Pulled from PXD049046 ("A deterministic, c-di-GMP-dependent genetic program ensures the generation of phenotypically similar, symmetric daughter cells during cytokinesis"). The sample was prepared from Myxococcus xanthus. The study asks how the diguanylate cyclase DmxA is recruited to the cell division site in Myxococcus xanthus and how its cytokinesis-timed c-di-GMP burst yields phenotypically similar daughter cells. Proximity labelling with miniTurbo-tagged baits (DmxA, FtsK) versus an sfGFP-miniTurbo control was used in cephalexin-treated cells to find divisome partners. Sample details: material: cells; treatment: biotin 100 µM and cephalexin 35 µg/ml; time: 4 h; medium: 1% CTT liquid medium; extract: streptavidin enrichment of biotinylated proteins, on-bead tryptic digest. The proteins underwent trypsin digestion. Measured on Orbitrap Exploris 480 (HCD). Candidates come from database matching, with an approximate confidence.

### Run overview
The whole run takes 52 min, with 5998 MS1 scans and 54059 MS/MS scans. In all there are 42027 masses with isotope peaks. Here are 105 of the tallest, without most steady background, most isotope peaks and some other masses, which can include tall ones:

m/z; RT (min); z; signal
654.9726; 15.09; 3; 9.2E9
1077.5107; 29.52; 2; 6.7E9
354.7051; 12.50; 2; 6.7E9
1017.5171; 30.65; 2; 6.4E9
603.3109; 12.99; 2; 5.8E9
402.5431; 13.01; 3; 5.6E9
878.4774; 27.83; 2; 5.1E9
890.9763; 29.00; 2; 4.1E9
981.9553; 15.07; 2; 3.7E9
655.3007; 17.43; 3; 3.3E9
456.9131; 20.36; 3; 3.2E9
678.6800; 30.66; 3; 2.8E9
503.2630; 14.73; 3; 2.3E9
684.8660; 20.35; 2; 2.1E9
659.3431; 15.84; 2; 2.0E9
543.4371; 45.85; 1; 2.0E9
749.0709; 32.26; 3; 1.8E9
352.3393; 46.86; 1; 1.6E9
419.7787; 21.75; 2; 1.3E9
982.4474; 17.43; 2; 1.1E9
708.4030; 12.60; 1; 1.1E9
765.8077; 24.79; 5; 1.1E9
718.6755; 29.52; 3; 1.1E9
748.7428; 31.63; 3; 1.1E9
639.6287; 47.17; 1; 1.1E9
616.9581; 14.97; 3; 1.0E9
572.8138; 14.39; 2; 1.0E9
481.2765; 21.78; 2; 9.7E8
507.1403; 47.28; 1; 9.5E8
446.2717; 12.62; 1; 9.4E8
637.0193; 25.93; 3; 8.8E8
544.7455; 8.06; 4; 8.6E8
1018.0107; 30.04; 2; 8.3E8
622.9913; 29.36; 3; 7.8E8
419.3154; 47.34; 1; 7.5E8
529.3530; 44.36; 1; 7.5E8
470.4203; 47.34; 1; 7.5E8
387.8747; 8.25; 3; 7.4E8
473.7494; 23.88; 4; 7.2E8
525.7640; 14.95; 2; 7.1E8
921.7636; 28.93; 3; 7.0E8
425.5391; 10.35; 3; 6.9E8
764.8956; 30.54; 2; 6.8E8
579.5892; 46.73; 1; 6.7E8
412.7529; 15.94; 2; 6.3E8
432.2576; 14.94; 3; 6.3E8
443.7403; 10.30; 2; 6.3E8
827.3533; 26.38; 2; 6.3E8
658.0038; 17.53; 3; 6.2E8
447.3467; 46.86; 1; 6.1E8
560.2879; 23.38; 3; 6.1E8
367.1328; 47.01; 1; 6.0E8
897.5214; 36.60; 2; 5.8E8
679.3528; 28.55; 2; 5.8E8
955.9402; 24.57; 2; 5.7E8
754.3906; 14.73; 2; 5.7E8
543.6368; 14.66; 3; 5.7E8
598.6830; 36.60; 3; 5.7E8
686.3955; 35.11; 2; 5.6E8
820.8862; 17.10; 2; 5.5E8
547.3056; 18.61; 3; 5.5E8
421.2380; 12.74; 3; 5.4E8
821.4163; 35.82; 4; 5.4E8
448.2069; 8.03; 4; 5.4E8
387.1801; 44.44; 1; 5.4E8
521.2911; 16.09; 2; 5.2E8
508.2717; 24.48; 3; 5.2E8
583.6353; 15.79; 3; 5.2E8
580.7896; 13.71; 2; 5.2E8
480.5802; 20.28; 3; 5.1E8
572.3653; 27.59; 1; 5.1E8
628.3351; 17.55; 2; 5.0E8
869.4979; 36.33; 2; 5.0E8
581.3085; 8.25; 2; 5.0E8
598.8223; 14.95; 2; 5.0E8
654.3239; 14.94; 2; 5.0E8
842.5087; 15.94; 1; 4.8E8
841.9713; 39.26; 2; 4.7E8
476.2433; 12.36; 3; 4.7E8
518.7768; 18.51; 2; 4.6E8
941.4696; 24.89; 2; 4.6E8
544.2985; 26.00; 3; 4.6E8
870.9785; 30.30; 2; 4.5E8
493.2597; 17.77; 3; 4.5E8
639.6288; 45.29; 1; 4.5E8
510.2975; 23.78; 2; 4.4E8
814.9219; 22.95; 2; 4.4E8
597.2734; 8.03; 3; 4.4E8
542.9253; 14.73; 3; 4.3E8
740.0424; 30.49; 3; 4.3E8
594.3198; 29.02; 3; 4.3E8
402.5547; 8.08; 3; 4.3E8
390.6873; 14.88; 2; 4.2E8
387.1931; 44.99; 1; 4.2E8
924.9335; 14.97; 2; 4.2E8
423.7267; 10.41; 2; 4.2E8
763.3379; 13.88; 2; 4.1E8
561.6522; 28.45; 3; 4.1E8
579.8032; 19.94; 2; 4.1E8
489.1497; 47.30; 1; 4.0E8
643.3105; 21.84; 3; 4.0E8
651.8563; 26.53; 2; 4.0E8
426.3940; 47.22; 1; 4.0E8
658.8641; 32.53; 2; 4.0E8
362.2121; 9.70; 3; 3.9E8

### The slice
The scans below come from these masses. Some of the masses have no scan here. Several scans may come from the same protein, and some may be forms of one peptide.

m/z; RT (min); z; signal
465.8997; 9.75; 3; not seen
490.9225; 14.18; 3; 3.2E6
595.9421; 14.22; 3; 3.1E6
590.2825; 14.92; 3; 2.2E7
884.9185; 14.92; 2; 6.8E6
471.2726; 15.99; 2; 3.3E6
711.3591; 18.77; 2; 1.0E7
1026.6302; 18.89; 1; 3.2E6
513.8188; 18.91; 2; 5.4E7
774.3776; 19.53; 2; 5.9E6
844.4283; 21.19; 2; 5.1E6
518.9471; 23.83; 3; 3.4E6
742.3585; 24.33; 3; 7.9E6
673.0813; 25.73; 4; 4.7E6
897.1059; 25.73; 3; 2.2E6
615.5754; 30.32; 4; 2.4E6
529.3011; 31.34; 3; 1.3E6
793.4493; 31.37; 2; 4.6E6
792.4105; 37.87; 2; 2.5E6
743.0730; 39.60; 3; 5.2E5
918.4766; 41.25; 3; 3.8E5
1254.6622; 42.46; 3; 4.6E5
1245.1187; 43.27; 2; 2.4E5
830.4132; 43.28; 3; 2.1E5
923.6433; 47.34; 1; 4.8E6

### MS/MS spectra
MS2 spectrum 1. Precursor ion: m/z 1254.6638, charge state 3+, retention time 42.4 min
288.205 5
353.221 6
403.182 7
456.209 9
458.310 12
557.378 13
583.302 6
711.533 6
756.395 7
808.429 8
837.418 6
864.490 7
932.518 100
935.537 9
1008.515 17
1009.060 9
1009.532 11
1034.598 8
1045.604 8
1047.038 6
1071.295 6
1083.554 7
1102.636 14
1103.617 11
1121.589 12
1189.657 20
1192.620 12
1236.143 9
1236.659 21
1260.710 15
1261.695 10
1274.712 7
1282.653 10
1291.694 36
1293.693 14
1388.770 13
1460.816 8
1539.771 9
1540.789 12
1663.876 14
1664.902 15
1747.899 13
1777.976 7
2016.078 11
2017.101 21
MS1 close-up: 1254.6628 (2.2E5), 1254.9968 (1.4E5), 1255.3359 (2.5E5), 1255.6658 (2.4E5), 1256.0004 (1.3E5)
Fragment annotation: y2 288.205, y4 458.310, y5 557.378, y8 932.518, y9 1045.604, y10 1102.636, y11 1189.657, y12 1260.710, y16 1663.876, y20 2016.078, y25(2+) 1236.143, b10 1008.515, b11 1121.589, b12 1192.620, b13 1291.694, b14 1388.770, int(PAAI) 353.221, int(PDSGV) 456.209
Potential peptides:
- EQPAPSADLVIAVPDSGVPAAIGFAQASGIPYDVGLIR | 0.90
From: Amidophosphoribosyltransferase (purF, Q1DDB0)

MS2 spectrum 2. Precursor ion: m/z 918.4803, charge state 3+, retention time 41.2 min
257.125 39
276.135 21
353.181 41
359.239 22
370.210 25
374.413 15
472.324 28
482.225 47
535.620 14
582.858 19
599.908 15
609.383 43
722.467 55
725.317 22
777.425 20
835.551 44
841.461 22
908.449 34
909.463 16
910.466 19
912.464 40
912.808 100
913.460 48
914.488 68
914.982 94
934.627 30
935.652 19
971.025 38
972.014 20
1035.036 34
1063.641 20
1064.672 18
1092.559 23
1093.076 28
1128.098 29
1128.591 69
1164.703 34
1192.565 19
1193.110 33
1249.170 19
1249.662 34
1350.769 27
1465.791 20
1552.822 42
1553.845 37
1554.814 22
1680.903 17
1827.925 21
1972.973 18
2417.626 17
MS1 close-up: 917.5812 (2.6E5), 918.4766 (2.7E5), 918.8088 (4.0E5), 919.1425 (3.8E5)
Fragment annotation: y3 359.239, y4 472.324, y5 609.383, y6 722.467, y7 835.551, y8 934.627, y9 1063.641, y10 1164.703, y10(2+) 582.858, y12 1350.769, y13 1465.791, y14 1552.822, y15 1680.903, y16 1827.925, y16(2+) 914.488, y17(2+) 971.025, y19(2+) 1035.036, y20(2+) 1092.559, y21(2+) 1128.098, y23(2+) 1249.170, b2 257.125, b3 370.210, b3-NH3 353.181, b4-NH3 482.225, b7-NH3 725.317, b9-H2O 908.449, parent-H2O(3+) 912.464, parent-NH3(3+) 912.808, int(FQ) 276.135, y16(2+) isotope 914.982, y21(2+) isotope 1128.591, y23(2+) isotope 1249.662
Potential peptides:
- QQLEADGAIFQSDADTEVILHLLAR | 0.90
From: Amidophosphoribosyltransferase (purF, Q1DDB0)

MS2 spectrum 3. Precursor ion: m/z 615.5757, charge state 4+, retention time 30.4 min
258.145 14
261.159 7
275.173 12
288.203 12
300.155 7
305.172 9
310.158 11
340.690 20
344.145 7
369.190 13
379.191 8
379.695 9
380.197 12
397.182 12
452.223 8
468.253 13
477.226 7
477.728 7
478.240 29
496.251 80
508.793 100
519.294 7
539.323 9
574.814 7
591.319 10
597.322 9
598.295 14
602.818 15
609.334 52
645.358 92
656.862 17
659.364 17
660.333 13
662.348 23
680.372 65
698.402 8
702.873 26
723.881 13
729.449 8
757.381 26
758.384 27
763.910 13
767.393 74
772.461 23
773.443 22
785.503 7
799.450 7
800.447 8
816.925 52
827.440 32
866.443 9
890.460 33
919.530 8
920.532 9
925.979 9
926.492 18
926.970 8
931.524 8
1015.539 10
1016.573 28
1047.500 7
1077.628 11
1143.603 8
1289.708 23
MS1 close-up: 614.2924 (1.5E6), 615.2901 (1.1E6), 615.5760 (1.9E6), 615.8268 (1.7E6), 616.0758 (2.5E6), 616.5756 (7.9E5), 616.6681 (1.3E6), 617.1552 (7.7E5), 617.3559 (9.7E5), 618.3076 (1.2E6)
Fragment annotation: y2 275.173, y6 729.449, y9 1077.628, y9(2+) 539.323, y11 1289.708, y11(2+) 645.358, y12(2+) 702.873, y13(2+) 767.393, y14(2+) 816.925, y15(2+) 890.460, y16(2+) 925.979, b4 397.182, b5 496.251, b6 609.334, b6(2+) 305.172, b7 680.372, b7(2+) 340.690, b8 827.440, y2-NH3 258.145, y13-H2O(2+) 758.384, b5-H2O 478.240, b6-H2O 591.319, a4 369.190, a5 468.253, a8 799.450, int(VED) 344.145, int(PDGYKV) 660.333
Potential peptides:
- HGTTVIAFVEDPDGYKVELIQK | 0.99
From: lactoylglutathione lyase (gloA, Q1DF23)

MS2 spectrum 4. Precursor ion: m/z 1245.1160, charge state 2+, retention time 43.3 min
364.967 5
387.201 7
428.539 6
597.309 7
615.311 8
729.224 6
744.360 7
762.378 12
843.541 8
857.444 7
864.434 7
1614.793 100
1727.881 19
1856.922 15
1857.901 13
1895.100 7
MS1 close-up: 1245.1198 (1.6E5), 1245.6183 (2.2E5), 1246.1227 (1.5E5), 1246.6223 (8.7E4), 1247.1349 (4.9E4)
Fragment annotation: y7 843.541, y14 1614.793, y15 1727.881, y15(2+) 864.434, y16 1856.922, b7 762.378, b6-H2O 615.311, b7-H2O 744.360, b8-H2O 857.444
Potential peptides:
- EVGFTVELPDDEAEDLITEVLR | 0.60
From: ABC1 domain protein (MXAN_0725, Q1DED0), if the peptide is right

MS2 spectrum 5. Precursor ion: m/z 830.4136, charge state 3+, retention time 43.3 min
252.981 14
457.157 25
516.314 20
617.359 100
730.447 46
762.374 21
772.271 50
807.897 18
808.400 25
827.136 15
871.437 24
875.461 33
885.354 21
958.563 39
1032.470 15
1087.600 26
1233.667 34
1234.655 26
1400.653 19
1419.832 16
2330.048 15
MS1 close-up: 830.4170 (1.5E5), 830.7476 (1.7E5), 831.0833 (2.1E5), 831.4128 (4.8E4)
Fragment annotation: y4 516.314, y5 617.359, y6 730.447, y8 958.563, y9 1087.600, y14(2+) 807.897, b7 762.374, b8 875.461, int(PDDE) 457.157, y14(2+) isotope 808.400
Potential peptides:
- EVGFTVELPDDEAEDLITEVLR | 0.90
From: ABC1 domain protein (MXAN_0725, Q1DED0)

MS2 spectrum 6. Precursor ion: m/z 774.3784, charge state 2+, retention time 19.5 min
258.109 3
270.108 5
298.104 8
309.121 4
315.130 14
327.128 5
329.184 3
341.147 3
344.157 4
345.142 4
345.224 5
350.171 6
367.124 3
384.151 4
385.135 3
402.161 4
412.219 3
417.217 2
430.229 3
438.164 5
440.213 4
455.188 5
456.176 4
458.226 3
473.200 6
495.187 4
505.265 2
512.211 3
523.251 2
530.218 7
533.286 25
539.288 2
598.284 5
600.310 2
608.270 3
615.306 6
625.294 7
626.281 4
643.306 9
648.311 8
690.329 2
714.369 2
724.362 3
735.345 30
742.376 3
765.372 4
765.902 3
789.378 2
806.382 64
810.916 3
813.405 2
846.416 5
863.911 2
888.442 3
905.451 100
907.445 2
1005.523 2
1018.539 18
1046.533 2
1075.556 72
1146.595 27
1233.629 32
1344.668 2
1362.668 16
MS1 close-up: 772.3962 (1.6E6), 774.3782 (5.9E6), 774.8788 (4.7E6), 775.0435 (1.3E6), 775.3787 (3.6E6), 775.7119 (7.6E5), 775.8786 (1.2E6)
Fragment annotation: y3 345.224, y5 533.286, y6 648.311, y7 735.345, y8 806.382, y9 905.451, y10 1018.539, y11 1075.556, y12 1146.595, y13 1233.629, y14 1362.668, b3 315.130, b4 402.161, b5 473.200, b6 530.218, b7 643.306, b8 742.376, b9 813.405, y14-H2O 1344.668, b3-NH3 298.104, b4-H2O 384.151, b4-NH3 385.135, b5-H2O 455.188, b5-NH3 456.176, b6-H2O 512.211, b7-H2O 625.294, b7-NH3 626.281, b8-H2O 724.362, a7 615.306, parent-H2O(2+) 765.372, int(QE) 258.109, int(QES-H2O) 327.128, int(SAGI) 329.184, int(QES) 345.142
Potential peptides:
- GQESAGIVASDGMGLR | 0.99
From: Amidophosphoribosyltransferase (purF, Q1DDB0)

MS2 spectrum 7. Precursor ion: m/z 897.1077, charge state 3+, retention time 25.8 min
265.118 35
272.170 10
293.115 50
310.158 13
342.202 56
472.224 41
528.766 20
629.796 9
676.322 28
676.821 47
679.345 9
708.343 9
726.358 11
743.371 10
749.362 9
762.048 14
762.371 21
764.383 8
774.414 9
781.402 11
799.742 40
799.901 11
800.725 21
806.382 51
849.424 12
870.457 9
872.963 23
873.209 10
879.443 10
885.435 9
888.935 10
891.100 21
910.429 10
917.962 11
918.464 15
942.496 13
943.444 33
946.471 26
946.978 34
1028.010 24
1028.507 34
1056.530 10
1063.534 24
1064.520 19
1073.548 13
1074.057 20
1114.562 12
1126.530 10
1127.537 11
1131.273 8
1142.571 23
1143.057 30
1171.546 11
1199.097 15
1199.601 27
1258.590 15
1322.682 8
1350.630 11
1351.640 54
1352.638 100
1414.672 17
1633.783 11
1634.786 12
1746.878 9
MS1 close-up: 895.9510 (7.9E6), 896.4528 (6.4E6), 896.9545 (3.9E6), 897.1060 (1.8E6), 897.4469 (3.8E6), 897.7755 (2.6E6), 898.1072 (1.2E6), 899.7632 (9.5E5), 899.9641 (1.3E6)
Fragment annotation: y6 749.362, y7 806.382, y8 943.444, y8(2+) 472.224, y9 1056.530, y9(2+) 528.766, y10 1171.546, y11 1258.590, y11(2+) 629.796, y13 1414.672, y14(2+) 764.383, y15(2+) 799.901, y16(2+) 849.424, y17(2+) 917.962, y18(2+) 946.471, y19(2+) 1028.010, y20(2+) 1063.534, y22(2+) 1142.571, y22(3+) 762.048, y23(2+) 1199.097, y23(3+) 799.742, b2 293.115, b16 1633.783, b17 1746.878, a2 265.118, parent-H2O(3+) 891.100, y17(2+) isotope 918.464, y18(2+) isotope 946.978, y19(2+) isotope 1028.507, y23(2+) isotope 1199.601, b16 isotope 1634.786
Potential peptides:
- YELGTAYGHVALGVSDIHGTC(cam)EAIR | 0.99
From: lactoylglutathione lyase (gloA, Q1DF23)

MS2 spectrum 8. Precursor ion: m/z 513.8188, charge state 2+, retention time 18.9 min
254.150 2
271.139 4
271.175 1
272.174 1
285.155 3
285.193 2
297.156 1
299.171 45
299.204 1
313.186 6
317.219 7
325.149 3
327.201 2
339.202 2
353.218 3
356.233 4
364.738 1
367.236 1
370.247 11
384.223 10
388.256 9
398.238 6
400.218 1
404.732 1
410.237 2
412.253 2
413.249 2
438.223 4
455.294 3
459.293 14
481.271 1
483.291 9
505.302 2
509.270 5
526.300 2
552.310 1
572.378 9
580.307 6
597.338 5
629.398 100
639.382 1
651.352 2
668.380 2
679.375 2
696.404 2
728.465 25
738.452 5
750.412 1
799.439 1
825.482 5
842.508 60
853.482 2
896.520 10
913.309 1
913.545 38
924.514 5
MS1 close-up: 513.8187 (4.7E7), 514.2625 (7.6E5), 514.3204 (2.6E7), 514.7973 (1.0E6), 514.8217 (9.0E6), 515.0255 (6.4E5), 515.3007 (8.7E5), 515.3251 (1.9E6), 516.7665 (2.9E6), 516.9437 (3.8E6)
Fragment annotation: y3 317.219, y4 388.256, y5 459.293, y6 572.378, y7 629.398, y8 728.465, y8(2+) 364.738, y9 842.508, y10 913.545, b3 299.171, b4 398.238, b7 639.382, y4-H2O 370.247, y9-NH3 825.482, y9-NH3(2+) 413.249, y10-NH3 896.520, a3 271.175, parent-NH3(2+) 505.302, int(NVG) 271.139, int(ANV) 285.155, int(GLAA) 313.186, int(LAAA) 327.201, int(NVGL) 384.223
Potential peptides:
- IANVGLAAAVK | 0.99
From: Alanine dehydrogenase (aldA, O68519)

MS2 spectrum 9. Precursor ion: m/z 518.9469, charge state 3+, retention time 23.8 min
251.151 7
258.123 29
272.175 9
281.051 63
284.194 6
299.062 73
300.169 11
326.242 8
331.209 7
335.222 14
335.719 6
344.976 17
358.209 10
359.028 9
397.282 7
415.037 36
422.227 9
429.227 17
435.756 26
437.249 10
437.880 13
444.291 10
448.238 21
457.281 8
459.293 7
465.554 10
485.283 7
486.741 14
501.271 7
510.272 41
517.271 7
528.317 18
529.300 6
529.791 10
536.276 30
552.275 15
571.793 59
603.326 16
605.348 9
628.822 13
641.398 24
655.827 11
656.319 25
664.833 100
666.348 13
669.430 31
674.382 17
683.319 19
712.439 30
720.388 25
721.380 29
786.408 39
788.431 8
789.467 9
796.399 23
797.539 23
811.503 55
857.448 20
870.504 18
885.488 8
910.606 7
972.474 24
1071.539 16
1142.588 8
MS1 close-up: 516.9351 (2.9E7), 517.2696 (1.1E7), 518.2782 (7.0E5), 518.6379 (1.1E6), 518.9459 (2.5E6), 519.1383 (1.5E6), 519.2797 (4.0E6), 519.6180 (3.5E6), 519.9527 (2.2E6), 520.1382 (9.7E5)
Fragment annotation: y4 422.227, y7 720.388, y8 857.448, y8(2+) 429.227, y9 972.474, y9(2+) 486.741, y10 1071.539, y10(2+) 536.276, y11 1142.588, y11(2+) 571.793, y12(2+) 664.833, y13(2+) 721.380, y12-H2O(2+) 655.827, y12-NH3(2+) 656.319
Potential peptides:
- LLWAVDHGLQSTSK | 0.99
From: Transcriptional regulator, MarR family (MXAN_6592, Q1CY10)
Another precursor seems to contribute: RLQSVSDVPLAGLAK, 3+, precursor 518.64. Ions: y5 459.293, b4 485.283, y7 669.430, b7 786.408

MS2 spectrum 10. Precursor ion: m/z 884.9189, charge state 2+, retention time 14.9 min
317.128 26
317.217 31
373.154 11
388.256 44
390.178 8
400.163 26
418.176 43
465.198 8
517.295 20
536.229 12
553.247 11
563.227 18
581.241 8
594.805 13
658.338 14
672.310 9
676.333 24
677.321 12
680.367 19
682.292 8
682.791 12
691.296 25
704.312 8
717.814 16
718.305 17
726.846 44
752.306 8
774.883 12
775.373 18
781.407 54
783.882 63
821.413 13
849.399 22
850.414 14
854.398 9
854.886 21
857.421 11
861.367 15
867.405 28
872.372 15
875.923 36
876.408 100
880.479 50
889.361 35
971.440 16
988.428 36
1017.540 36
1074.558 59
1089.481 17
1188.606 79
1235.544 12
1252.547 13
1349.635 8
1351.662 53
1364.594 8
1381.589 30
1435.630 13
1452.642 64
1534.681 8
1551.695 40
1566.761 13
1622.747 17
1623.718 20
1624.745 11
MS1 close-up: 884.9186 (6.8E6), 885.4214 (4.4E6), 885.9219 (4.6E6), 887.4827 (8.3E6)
Fragment annotation: y3 317.217, y4 388.256, y5 517.295, y6 680.367, y7 781.407, y8 880.479, y9 1017.540, y10 1074.558, y11 1188.606, y11(2+) 594.805, y12 1351.662, y12(2+) 676.333, y14 1566.761, y14(2+) 783.882, y15(2+) 849.399, b3 317.128, b4 418.176, b5 581.241, b7 752.306, b8 889.361, b9 988.428, b10 1089.481, b11 1252.547, b12 1381.589, b12(2+) 691.296, b13 1452.642, b14 1551.695, b15 1622.747, y14-H2O(2+) 774.883, y14-NH3(2+) 775.373, b4-H2O 400.163, b5-H2O 563.227, b12-H2O(2+) 682.292, b12-NH3(2+) 682.791, b13-H2O(2+) 717.814, b13-NH3(2+) 718.305, b14-NH3 1534.681, a4 390.178, a5 553.247, a8 861.367, parent-H2O(2+) 875.923, parent-NH3(2+) 876.408, int(TYEA) 465.198
Potential peptides:
- AMNTYNGHVTYEAVAK | 0.99
From: Alanine dehydrogenase (aldA, O68519)

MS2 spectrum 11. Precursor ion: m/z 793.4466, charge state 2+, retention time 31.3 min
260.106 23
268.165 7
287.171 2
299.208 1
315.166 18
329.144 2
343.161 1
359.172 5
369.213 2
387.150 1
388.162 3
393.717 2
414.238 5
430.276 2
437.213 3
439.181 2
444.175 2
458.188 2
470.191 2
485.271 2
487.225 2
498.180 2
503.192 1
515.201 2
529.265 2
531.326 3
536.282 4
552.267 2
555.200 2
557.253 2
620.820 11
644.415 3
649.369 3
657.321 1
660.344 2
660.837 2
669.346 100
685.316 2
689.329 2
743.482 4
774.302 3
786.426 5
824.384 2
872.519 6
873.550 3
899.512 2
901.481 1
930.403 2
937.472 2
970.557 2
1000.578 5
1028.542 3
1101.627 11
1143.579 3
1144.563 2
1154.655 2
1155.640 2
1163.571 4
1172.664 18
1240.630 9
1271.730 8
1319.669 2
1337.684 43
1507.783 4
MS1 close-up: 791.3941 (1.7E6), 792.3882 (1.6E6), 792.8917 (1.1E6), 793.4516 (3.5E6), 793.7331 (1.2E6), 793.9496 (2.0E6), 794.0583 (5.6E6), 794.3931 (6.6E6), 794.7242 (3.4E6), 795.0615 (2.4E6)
Fragment annotation: y4 430.276, y5 531.326, y6 644.415, y7 743.482, y8 872.519, y9 1000.578, y10 1101.627, y11 1172.664, y12 1271.730, b3 315.166, b4 414.238, b5 485.271, y11-H2O 1154.655, y11-NH3 1155.640, a3 287.171
Potential peptides:
- SNIVATQEVLTALAR | 0.99
From: Transcriptional regulator, MarR family (MXAN_6592, Q1CY10)
Another precursor seems to contribute: VC(cam)VQDDGVGIPPDELHLVFDR, 3+, precursor 794.06. Ions: b2 260.106, b3 359.172, y3 437.213, y4 536.282, y5 649.369, y6 786.426, y7 899.512, b9 930.403, y9 1143.579, y10 1240.630, y11 1337.684, y13 1507.783

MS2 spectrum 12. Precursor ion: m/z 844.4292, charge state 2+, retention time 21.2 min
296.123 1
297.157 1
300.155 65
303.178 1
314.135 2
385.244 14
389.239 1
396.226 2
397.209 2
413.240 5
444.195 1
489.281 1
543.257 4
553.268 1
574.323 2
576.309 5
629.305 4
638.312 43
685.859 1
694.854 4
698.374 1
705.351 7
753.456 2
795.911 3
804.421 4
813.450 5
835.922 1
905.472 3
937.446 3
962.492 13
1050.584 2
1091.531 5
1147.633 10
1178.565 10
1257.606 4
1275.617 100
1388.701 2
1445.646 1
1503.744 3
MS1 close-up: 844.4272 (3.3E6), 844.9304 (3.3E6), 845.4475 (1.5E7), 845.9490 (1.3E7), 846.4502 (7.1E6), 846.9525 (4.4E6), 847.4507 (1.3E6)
Fragment annotation: y2 303.178, y4 489.281, y5 576.309, y6 705.351, y7 804.421, y8 905.472, y9 962.492, y10 1091.531, y11 1178.565, y12 1275.617, y12(2+) 638.312, y13 1388.701, y13(2+) 694.854, b3 300.155, b4 413.240, y12-H2O 1257.606, y12-H2O(2+) 629.305, a4 385.244, parent-NH3(2+) 835.922, int(PSE-H2O) 296.123, int(PSE) 314.135
Potential peptides:
- ALDIPSEGTVESSVQR | 0.99
From: Transcriptional regulator, MarR family (MXAN_6592, Q1CY10)

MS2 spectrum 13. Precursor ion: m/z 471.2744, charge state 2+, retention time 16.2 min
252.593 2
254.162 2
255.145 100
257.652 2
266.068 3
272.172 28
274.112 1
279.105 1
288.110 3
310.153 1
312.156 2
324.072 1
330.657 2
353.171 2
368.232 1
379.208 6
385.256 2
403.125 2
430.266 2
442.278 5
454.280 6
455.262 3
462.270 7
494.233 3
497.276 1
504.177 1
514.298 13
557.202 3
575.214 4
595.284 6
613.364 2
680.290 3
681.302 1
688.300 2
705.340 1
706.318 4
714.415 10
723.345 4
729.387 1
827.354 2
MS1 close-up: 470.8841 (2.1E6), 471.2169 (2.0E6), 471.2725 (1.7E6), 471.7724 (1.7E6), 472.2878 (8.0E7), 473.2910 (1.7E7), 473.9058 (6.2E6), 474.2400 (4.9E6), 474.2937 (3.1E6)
Fragment annotation: y4 514.298, y4(2+) 257.652, y5 613.364, y6 714.415, y4-NH3 497.276, b3-NH3 312.156, parent-H2O(2+) 462.270
Potential peptides:
- QVTVPLER | 0.90
From: Heavy metal efflux pump, CzcA family (MXAN_7437, Q1CVN1)

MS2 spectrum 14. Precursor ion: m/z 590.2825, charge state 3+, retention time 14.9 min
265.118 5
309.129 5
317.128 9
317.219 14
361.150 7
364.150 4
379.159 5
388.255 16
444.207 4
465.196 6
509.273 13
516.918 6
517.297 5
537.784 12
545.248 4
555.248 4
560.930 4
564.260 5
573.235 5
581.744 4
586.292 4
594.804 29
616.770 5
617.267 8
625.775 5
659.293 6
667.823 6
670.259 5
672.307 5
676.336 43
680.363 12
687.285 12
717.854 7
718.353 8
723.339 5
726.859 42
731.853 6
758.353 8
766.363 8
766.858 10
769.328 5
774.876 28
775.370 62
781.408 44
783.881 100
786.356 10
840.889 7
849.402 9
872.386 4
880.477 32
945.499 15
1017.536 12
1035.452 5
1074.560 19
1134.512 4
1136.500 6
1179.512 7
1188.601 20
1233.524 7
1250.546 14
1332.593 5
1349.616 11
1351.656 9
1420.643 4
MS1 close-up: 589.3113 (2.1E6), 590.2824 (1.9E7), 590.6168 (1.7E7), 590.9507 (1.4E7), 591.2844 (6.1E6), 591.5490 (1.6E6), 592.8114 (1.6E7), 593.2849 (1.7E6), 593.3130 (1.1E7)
The same neutral mass as scan 10, in a different charge state and at about the same time. The peaks in common include that scan's y9, y10, y11, y11(2+), y12, y12(2+), y14(2+) and y15(2+).
Fragment annotation: y3 317.219, y4 388.255, y5 517.297, y6 680.363, y7 781.408, y8 880.477, y9 1017.536, y9(2+) 509.273, y10 1074.560, y10(2+) 537.784, y11 1188.601, y11(2+) 594.804, y12 1351.656, y12(2+) 676.336, y13(2+) 726.859, y14(2+) 783.881, y15(2+) 849.402, b3 317.128, b10(2+) 545.248, y11-NH3(2+) 586.292, y12-NH3(2+) 667.823, y13-H2O(2+) 717.854, y13-NH3(2+) 718.353, y14-H2O(2+) 774.876, y14-NH3(2+) 775.370, y15-NH3(2+) 840.889, int(TY) 265.118, int(NGH) 309.129, int(NTY-H2O) 361.150, int(YEA) 364.150, int(NTY) 379.159, int(TYEA) 465.196
Potential peptides:
- AMNTYNGHVTYEAVAK | 0.99
From: Alanine dehydrogenase (aldA, O68519)

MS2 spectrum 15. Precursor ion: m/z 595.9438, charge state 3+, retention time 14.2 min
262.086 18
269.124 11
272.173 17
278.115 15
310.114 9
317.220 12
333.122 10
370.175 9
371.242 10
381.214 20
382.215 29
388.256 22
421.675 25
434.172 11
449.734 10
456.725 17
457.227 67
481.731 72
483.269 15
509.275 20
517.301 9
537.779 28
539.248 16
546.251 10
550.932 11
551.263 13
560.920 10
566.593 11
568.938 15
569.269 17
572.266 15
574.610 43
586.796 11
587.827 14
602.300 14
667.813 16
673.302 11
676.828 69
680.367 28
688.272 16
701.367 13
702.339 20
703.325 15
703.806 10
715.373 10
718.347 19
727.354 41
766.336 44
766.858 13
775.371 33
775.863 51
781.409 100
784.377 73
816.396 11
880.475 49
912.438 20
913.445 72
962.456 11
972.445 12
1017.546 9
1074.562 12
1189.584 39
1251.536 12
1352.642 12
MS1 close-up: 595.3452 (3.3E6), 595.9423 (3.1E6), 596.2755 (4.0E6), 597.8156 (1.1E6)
Against scan 14, this peptide measures about 16.98 Da heavier. The peaks in common include scan 14's y5, y6, y7, y8, y9, y9(2+), y10 and y10(2+).
Fragment annotation: y3 317.220, y4 388.256, y5 517.301, y6 680.367, y7 781.409, y8 880.475, y9 1017.546, y9(2+) 509.275, y10 1074.562, y10(2+) 537.779, y11 1189.584, y12 1352.642, y12(2+) 676.828, y13(2+) 727.354, y14(2+) 784.377, y15(3+) 572.266, b3 333.122, b4 434.172, y12-H2O(2+) 667.813, y13-H2O(2+) 718.347, y14-H2O(2+) 775.371, y14-NH3(2+) 775.863, b3-CH4SO 269.124, b4-CH4SO 370.175, parent-CH4SO(3+) 574.610, int(M(ox)N) 262.086, int(N(deam)GH) 310.114
Potential peptides:
- AM(ox)NTYN(deam)GHVTYEAVAK | 0.99
From: Alanine dehydrogenase (aldA, O68519)

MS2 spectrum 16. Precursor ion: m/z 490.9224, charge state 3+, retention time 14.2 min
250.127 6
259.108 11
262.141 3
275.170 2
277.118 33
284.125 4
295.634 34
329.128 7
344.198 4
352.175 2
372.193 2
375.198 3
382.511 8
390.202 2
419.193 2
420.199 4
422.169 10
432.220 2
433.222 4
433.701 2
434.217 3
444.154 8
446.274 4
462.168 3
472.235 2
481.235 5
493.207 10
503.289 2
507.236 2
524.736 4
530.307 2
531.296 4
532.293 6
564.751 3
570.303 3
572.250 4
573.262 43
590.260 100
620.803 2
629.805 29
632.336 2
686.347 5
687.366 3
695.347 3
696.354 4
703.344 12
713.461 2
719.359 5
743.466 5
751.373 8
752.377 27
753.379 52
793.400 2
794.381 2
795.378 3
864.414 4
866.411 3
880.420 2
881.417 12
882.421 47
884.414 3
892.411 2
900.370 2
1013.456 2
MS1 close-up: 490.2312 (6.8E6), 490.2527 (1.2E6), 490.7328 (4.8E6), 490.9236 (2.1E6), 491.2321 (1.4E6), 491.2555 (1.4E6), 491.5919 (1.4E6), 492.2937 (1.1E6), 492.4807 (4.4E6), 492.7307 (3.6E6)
Fragment annotation: y3 375.198, y9(2+) 524.736, y10(2+) 573.262, y10(3+) 382.511, y11(2+) 629.805, y12(2+) 686.347, y10-NH3(2+) 564.751, y11-H2O(2+) 620.803
Potential peptides:
- VILPGTERDDEAR | 0.90
From: Heavy metal efflux pump, CzcA family (MXAN_7437, Q1CVN1)
Another precursor seems to contribute: EFIPAC(cam)DK, 2+, precursor 490.23. Ions: y2 262.141, b2 277.118, b3 390.202, y3 422.169, y4 493.207, y5 590.260, y6 703.344

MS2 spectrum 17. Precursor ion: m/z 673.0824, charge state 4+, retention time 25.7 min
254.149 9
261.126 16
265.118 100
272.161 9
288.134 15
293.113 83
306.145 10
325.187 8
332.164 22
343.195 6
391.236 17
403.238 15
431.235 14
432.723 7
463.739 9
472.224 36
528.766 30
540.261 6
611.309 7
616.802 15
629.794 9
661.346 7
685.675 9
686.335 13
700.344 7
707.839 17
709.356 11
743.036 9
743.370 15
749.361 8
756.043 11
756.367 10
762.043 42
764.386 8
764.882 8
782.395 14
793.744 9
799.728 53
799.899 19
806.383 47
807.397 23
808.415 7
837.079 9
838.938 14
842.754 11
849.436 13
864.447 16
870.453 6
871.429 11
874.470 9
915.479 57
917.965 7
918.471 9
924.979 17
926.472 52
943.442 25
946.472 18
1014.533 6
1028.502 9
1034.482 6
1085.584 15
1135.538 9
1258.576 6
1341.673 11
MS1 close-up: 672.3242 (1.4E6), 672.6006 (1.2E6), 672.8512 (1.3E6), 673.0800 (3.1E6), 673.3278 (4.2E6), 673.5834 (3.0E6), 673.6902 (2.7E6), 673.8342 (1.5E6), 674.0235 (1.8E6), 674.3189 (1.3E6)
The same neutral mass as scan 7, at another charge and at about the same time. Recurring here: scan 7's y11, y11(2+), y14(2+), y15(2+), y16(2+), y17(2+), y18(2+) and y22(3+).
Fragment annotation: y6 749.361, y7 806.383, y8 943.442, y8(2+) 472.224, y9(2+) 528.766, y11 1258.576, y11(2+) 629.794, y13(2+) 707.839, y14(2+) 764.386, y15(2+) 799.899, y16(2+) 849.436, y17(2+) 917.965, y18(2+) 946.472, y19(3+) 685.675, y20(3+) 709.356, y21(3+) 743.036, y22(3+) 762.043, y24(3+) 842.754, b2 293.113, a2 265.118, int(LGT-H2O) 254.149, int(LGT) 272.161, int(LGTA) 343.195, y21(3+) isotope 743.370, y14(2+) isotope 764.882, y17(2+) isotope 918.471
Potential peptides:
- YELGTAYGHVALGVSDIHGTC(cam)EAIR | 0.99
From: lactoylglutathione lyase (gloA, Q1DF23)
Another precursor seems to contribute: LM(ox)AVPDVLDAASK, 2+, precursor 673.36. Ions: b2 261.126, b3 332.164, b4 431.235, y9 915.479, y11 1085.584

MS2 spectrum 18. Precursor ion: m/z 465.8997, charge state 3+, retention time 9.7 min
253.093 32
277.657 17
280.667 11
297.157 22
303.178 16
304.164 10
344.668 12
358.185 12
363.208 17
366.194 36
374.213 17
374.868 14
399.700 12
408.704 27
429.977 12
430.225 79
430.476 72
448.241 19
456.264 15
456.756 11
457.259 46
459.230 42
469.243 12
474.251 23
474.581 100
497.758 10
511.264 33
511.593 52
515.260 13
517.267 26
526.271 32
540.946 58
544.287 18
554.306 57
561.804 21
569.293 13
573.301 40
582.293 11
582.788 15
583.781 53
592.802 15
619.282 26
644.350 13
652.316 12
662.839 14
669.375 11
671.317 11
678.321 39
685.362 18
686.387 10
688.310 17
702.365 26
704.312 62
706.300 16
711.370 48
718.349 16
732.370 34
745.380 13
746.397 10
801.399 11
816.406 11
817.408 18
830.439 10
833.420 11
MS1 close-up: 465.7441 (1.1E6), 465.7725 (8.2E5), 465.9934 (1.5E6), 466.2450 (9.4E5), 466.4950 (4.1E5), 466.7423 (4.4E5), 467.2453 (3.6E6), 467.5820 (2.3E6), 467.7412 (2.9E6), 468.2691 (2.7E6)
Fragment annotation: y4 457.259, y5 554.306, y5(2+) 277.657, y10(2+) 561.804, y12(2+) 662.839, b11(2+) 582.788
Potential peptides:
- ASDPDDKLPPQGR | 0.65
From: ABC1 domain protein (MXAN_0725, Q1DED0), if the peptide is right

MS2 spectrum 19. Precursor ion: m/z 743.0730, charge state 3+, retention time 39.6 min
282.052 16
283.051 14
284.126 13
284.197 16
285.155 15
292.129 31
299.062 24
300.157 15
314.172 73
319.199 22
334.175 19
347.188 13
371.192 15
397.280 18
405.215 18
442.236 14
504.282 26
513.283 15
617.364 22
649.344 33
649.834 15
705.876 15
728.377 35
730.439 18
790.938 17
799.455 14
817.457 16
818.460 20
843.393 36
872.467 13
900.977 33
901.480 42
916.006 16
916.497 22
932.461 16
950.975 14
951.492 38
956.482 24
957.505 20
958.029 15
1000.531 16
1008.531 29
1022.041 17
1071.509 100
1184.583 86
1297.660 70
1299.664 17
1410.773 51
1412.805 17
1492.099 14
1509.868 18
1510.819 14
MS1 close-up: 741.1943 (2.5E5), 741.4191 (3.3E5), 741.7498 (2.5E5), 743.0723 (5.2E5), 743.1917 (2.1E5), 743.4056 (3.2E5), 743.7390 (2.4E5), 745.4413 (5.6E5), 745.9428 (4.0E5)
Fragment annotation: y3 319.199, y5 513.283, y7 728.377, y8 843.393, y9 956.482, y10 1071.509, y11 1184.583, y12 1297.660, y12(2+) 649.344, y13 1410.773, y13(2+) 705.876, y15(2+) 790.938, y16(2+) 872.467, y17(2+) 900.977, y18(2+) 957.505, y19(2+) 1022.041, b3 314.172, b8 817.457, int(AVL) 284.197, int(GYA) 292.129, int(ELG) 300.157, int(LGY) 334.175, int(AELG) 371.192, int(AVLL) 397.280, int(LGYA) 405.215, y17(2+) isotope 901.480
Potential peptides:
- LAELGYAVLLIDLDSQGHATK | 0.99
From: Cell division protein PomZ (pomZ, Q1DEM0)

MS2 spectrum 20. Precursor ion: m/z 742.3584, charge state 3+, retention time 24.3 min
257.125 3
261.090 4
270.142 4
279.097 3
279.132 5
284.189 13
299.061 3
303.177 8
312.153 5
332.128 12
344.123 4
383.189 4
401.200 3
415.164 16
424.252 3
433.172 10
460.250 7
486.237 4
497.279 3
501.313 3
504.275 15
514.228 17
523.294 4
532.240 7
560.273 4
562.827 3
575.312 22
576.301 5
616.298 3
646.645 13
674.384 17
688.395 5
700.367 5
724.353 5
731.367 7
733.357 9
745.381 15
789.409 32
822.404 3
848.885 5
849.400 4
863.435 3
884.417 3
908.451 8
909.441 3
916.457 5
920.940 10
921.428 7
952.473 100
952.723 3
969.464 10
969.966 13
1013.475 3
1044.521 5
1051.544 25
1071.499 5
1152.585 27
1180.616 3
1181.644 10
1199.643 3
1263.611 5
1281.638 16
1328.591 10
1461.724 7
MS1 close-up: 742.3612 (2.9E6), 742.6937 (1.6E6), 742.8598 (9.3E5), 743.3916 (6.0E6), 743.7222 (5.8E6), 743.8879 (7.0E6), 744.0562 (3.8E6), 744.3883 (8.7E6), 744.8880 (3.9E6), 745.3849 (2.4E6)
Fragment annotation: y4 460.250, y7 745.381, y8 908.451, y9 1071.499, y11 1328.591, y15(2+) 920.940, y16(2+) 969.464, y16(3+) 646.645, b3-H2O 270.142, y16(2+) isotope 969.966
Potential peptides:
- ISSPPTKWPC(cam)YYGIDTPSR | 0.90
From: Amidophosphoribosyltransferase (purF, Q1DDB0)

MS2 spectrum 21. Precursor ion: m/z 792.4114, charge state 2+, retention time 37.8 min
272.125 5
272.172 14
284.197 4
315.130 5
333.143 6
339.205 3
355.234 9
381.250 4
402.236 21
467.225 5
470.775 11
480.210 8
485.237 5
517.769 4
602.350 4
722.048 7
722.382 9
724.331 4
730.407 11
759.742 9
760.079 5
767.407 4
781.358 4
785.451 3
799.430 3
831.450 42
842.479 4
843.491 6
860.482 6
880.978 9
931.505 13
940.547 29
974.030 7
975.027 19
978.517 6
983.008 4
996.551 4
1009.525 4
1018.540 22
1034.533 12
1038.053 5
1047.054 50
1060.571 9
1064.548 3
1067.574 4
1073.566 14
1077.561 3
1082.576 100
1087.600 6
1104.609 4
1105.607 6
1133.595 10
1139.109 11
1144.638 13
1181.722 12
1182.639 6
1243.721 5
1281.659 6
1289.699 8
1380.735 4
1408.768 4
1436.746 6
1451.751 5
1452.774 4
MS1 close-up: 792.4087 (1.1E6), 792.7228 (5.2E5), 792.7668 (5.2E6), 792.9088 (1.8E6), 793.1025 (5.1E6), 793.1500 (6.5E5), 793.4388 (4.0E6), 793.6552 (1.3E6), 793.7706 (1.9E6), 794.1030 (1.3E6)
Fragment annotation: y4 333.143, y5 480.210, y7 724.331, y8 781.358, b3 355.234, b8 860.482, b10 1104.609, b14 1436.746, y4-H2O 315.130, b7-H2O 785.451, b8-H2O 842.479, b10-NH3 1087.600, a14 1408.768
Potential peptides:
- QLILATYGPFFGAGE | 0.80
From: ABC1 domain protein (MXAN_0725, Q1DED0), if the peptide is right

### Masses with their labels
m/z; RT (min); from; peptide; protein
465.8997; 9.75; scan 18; ASDPDDKLPPQGR (uncertain); ABC1 domain protein (Q1DED0), if the peptide is right
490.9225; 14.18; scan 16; VILPGTERDDEAR; Heavy metal efflux pump, CzcA family (Q1CVN1)
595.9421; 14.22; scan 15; AM(ox)NTYN(deam)GHVTYEAVAK; aldA
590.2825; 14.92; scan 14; AMNTYNGHVTYEAVAK; aldA
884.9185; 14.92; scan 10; AMNTYNGHVTYEAVAK; aldA
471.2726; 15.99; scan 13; QVTVPLER; Heavy metal efflux pump, CzcA family (Q1CVN1)
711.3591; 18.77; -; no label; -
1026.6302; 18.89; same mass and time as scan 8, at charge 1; IANVGLAAAVK; aldA
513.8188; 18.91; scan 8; IANVGLAAAVK; aldA
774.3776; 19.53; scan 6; GQESAGIVASDGMGLR; purF
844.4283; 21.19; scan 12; ALDIPSEGTVESSVQR; Transcriptional regulator, MarR family (Q1CY10)
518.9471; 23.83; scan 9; LLWAVDHGLQSTSK; Transcriptional regulator, MarR family (Q1CY10)
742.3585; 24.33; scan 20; ISSPPTKWPC(cam)YYGIDTPSR; purF
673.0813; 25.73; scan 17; YELGTAYGHVALGVSDIHGTC(cam)EAIR; gloA
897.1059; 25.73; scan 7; YELGTAYGHVALGVSDIHGTC(cam)EAIR; gloA
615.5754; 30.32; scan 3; HGTTVIAFVEDPDGYKVELIQK; gloA
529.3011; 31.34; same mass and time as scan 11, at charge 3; SNIVATQEVLTALAR; Transcriptional regulator, MarR family (Q1CY10)
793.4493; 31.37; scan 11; SNIVATQEVLTALAR; Transcriptional regulator, MarR family (Q1CY10)
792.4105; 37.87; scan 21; QLILATYGPFFGAGE (uncertain); ABC1 domain protein (Q1DED0), if the peptide is right
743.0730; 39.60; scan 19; LAELGYAVLLIDLDSQGHATK; pomZ
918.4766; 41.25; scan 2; QQLEADGAIFQSDADTEVILHLLAR; purF
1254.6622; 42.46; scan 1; EQPAPSADLVIAVPDSGVPAAIGFAQASGIPYDVGLIR; purF
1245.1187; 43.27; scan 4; EVGFTVELPDDEAEDLITEVLR (uncertain); ABC1 domain protein (Q1DED0), if the peptide is right
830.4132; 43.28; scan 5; EVGFTVELPDDEAEDLITEVLR; ABC1 domain protein (Q1DED0)
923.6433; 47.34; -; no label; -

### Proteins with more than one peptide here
- Scans 1, 2, 6 and 20: 4 peptides of Amidophosphoribosyltransferase (purF, Q1DDB0). These scans cover residues 44-59, 129-153, 287-324 and 392-410 of its 478 residues.
- Scans 3, 7 and 17: 2 peptides of lactoylglutathione lyase (gloA, Q1DF23). These scans cover residues 66-90 and 105-126 of its 128 residues.
- Scans 8, 10, 14 and 15: 2 peptides of Alanine dehydrogenase (aldA, O68519). These scans cover residues 325-335 and 343-358 of its 374 residues.
- Scans 9, 11 and 12: 3 peptides of Transcriptional regulator, MarR family (MXAN_6592, Q1CY10). These scans cover residues 38-51, 127-142 and 150-164 of its 187 residues.
- Scans 13 and 16: 2 peptides of Heavy metal efflux pump, CzcA family (MXAN_7437, Q1CVN1). These scans cover residues 64-71 and 759-771 of its 1057 residues.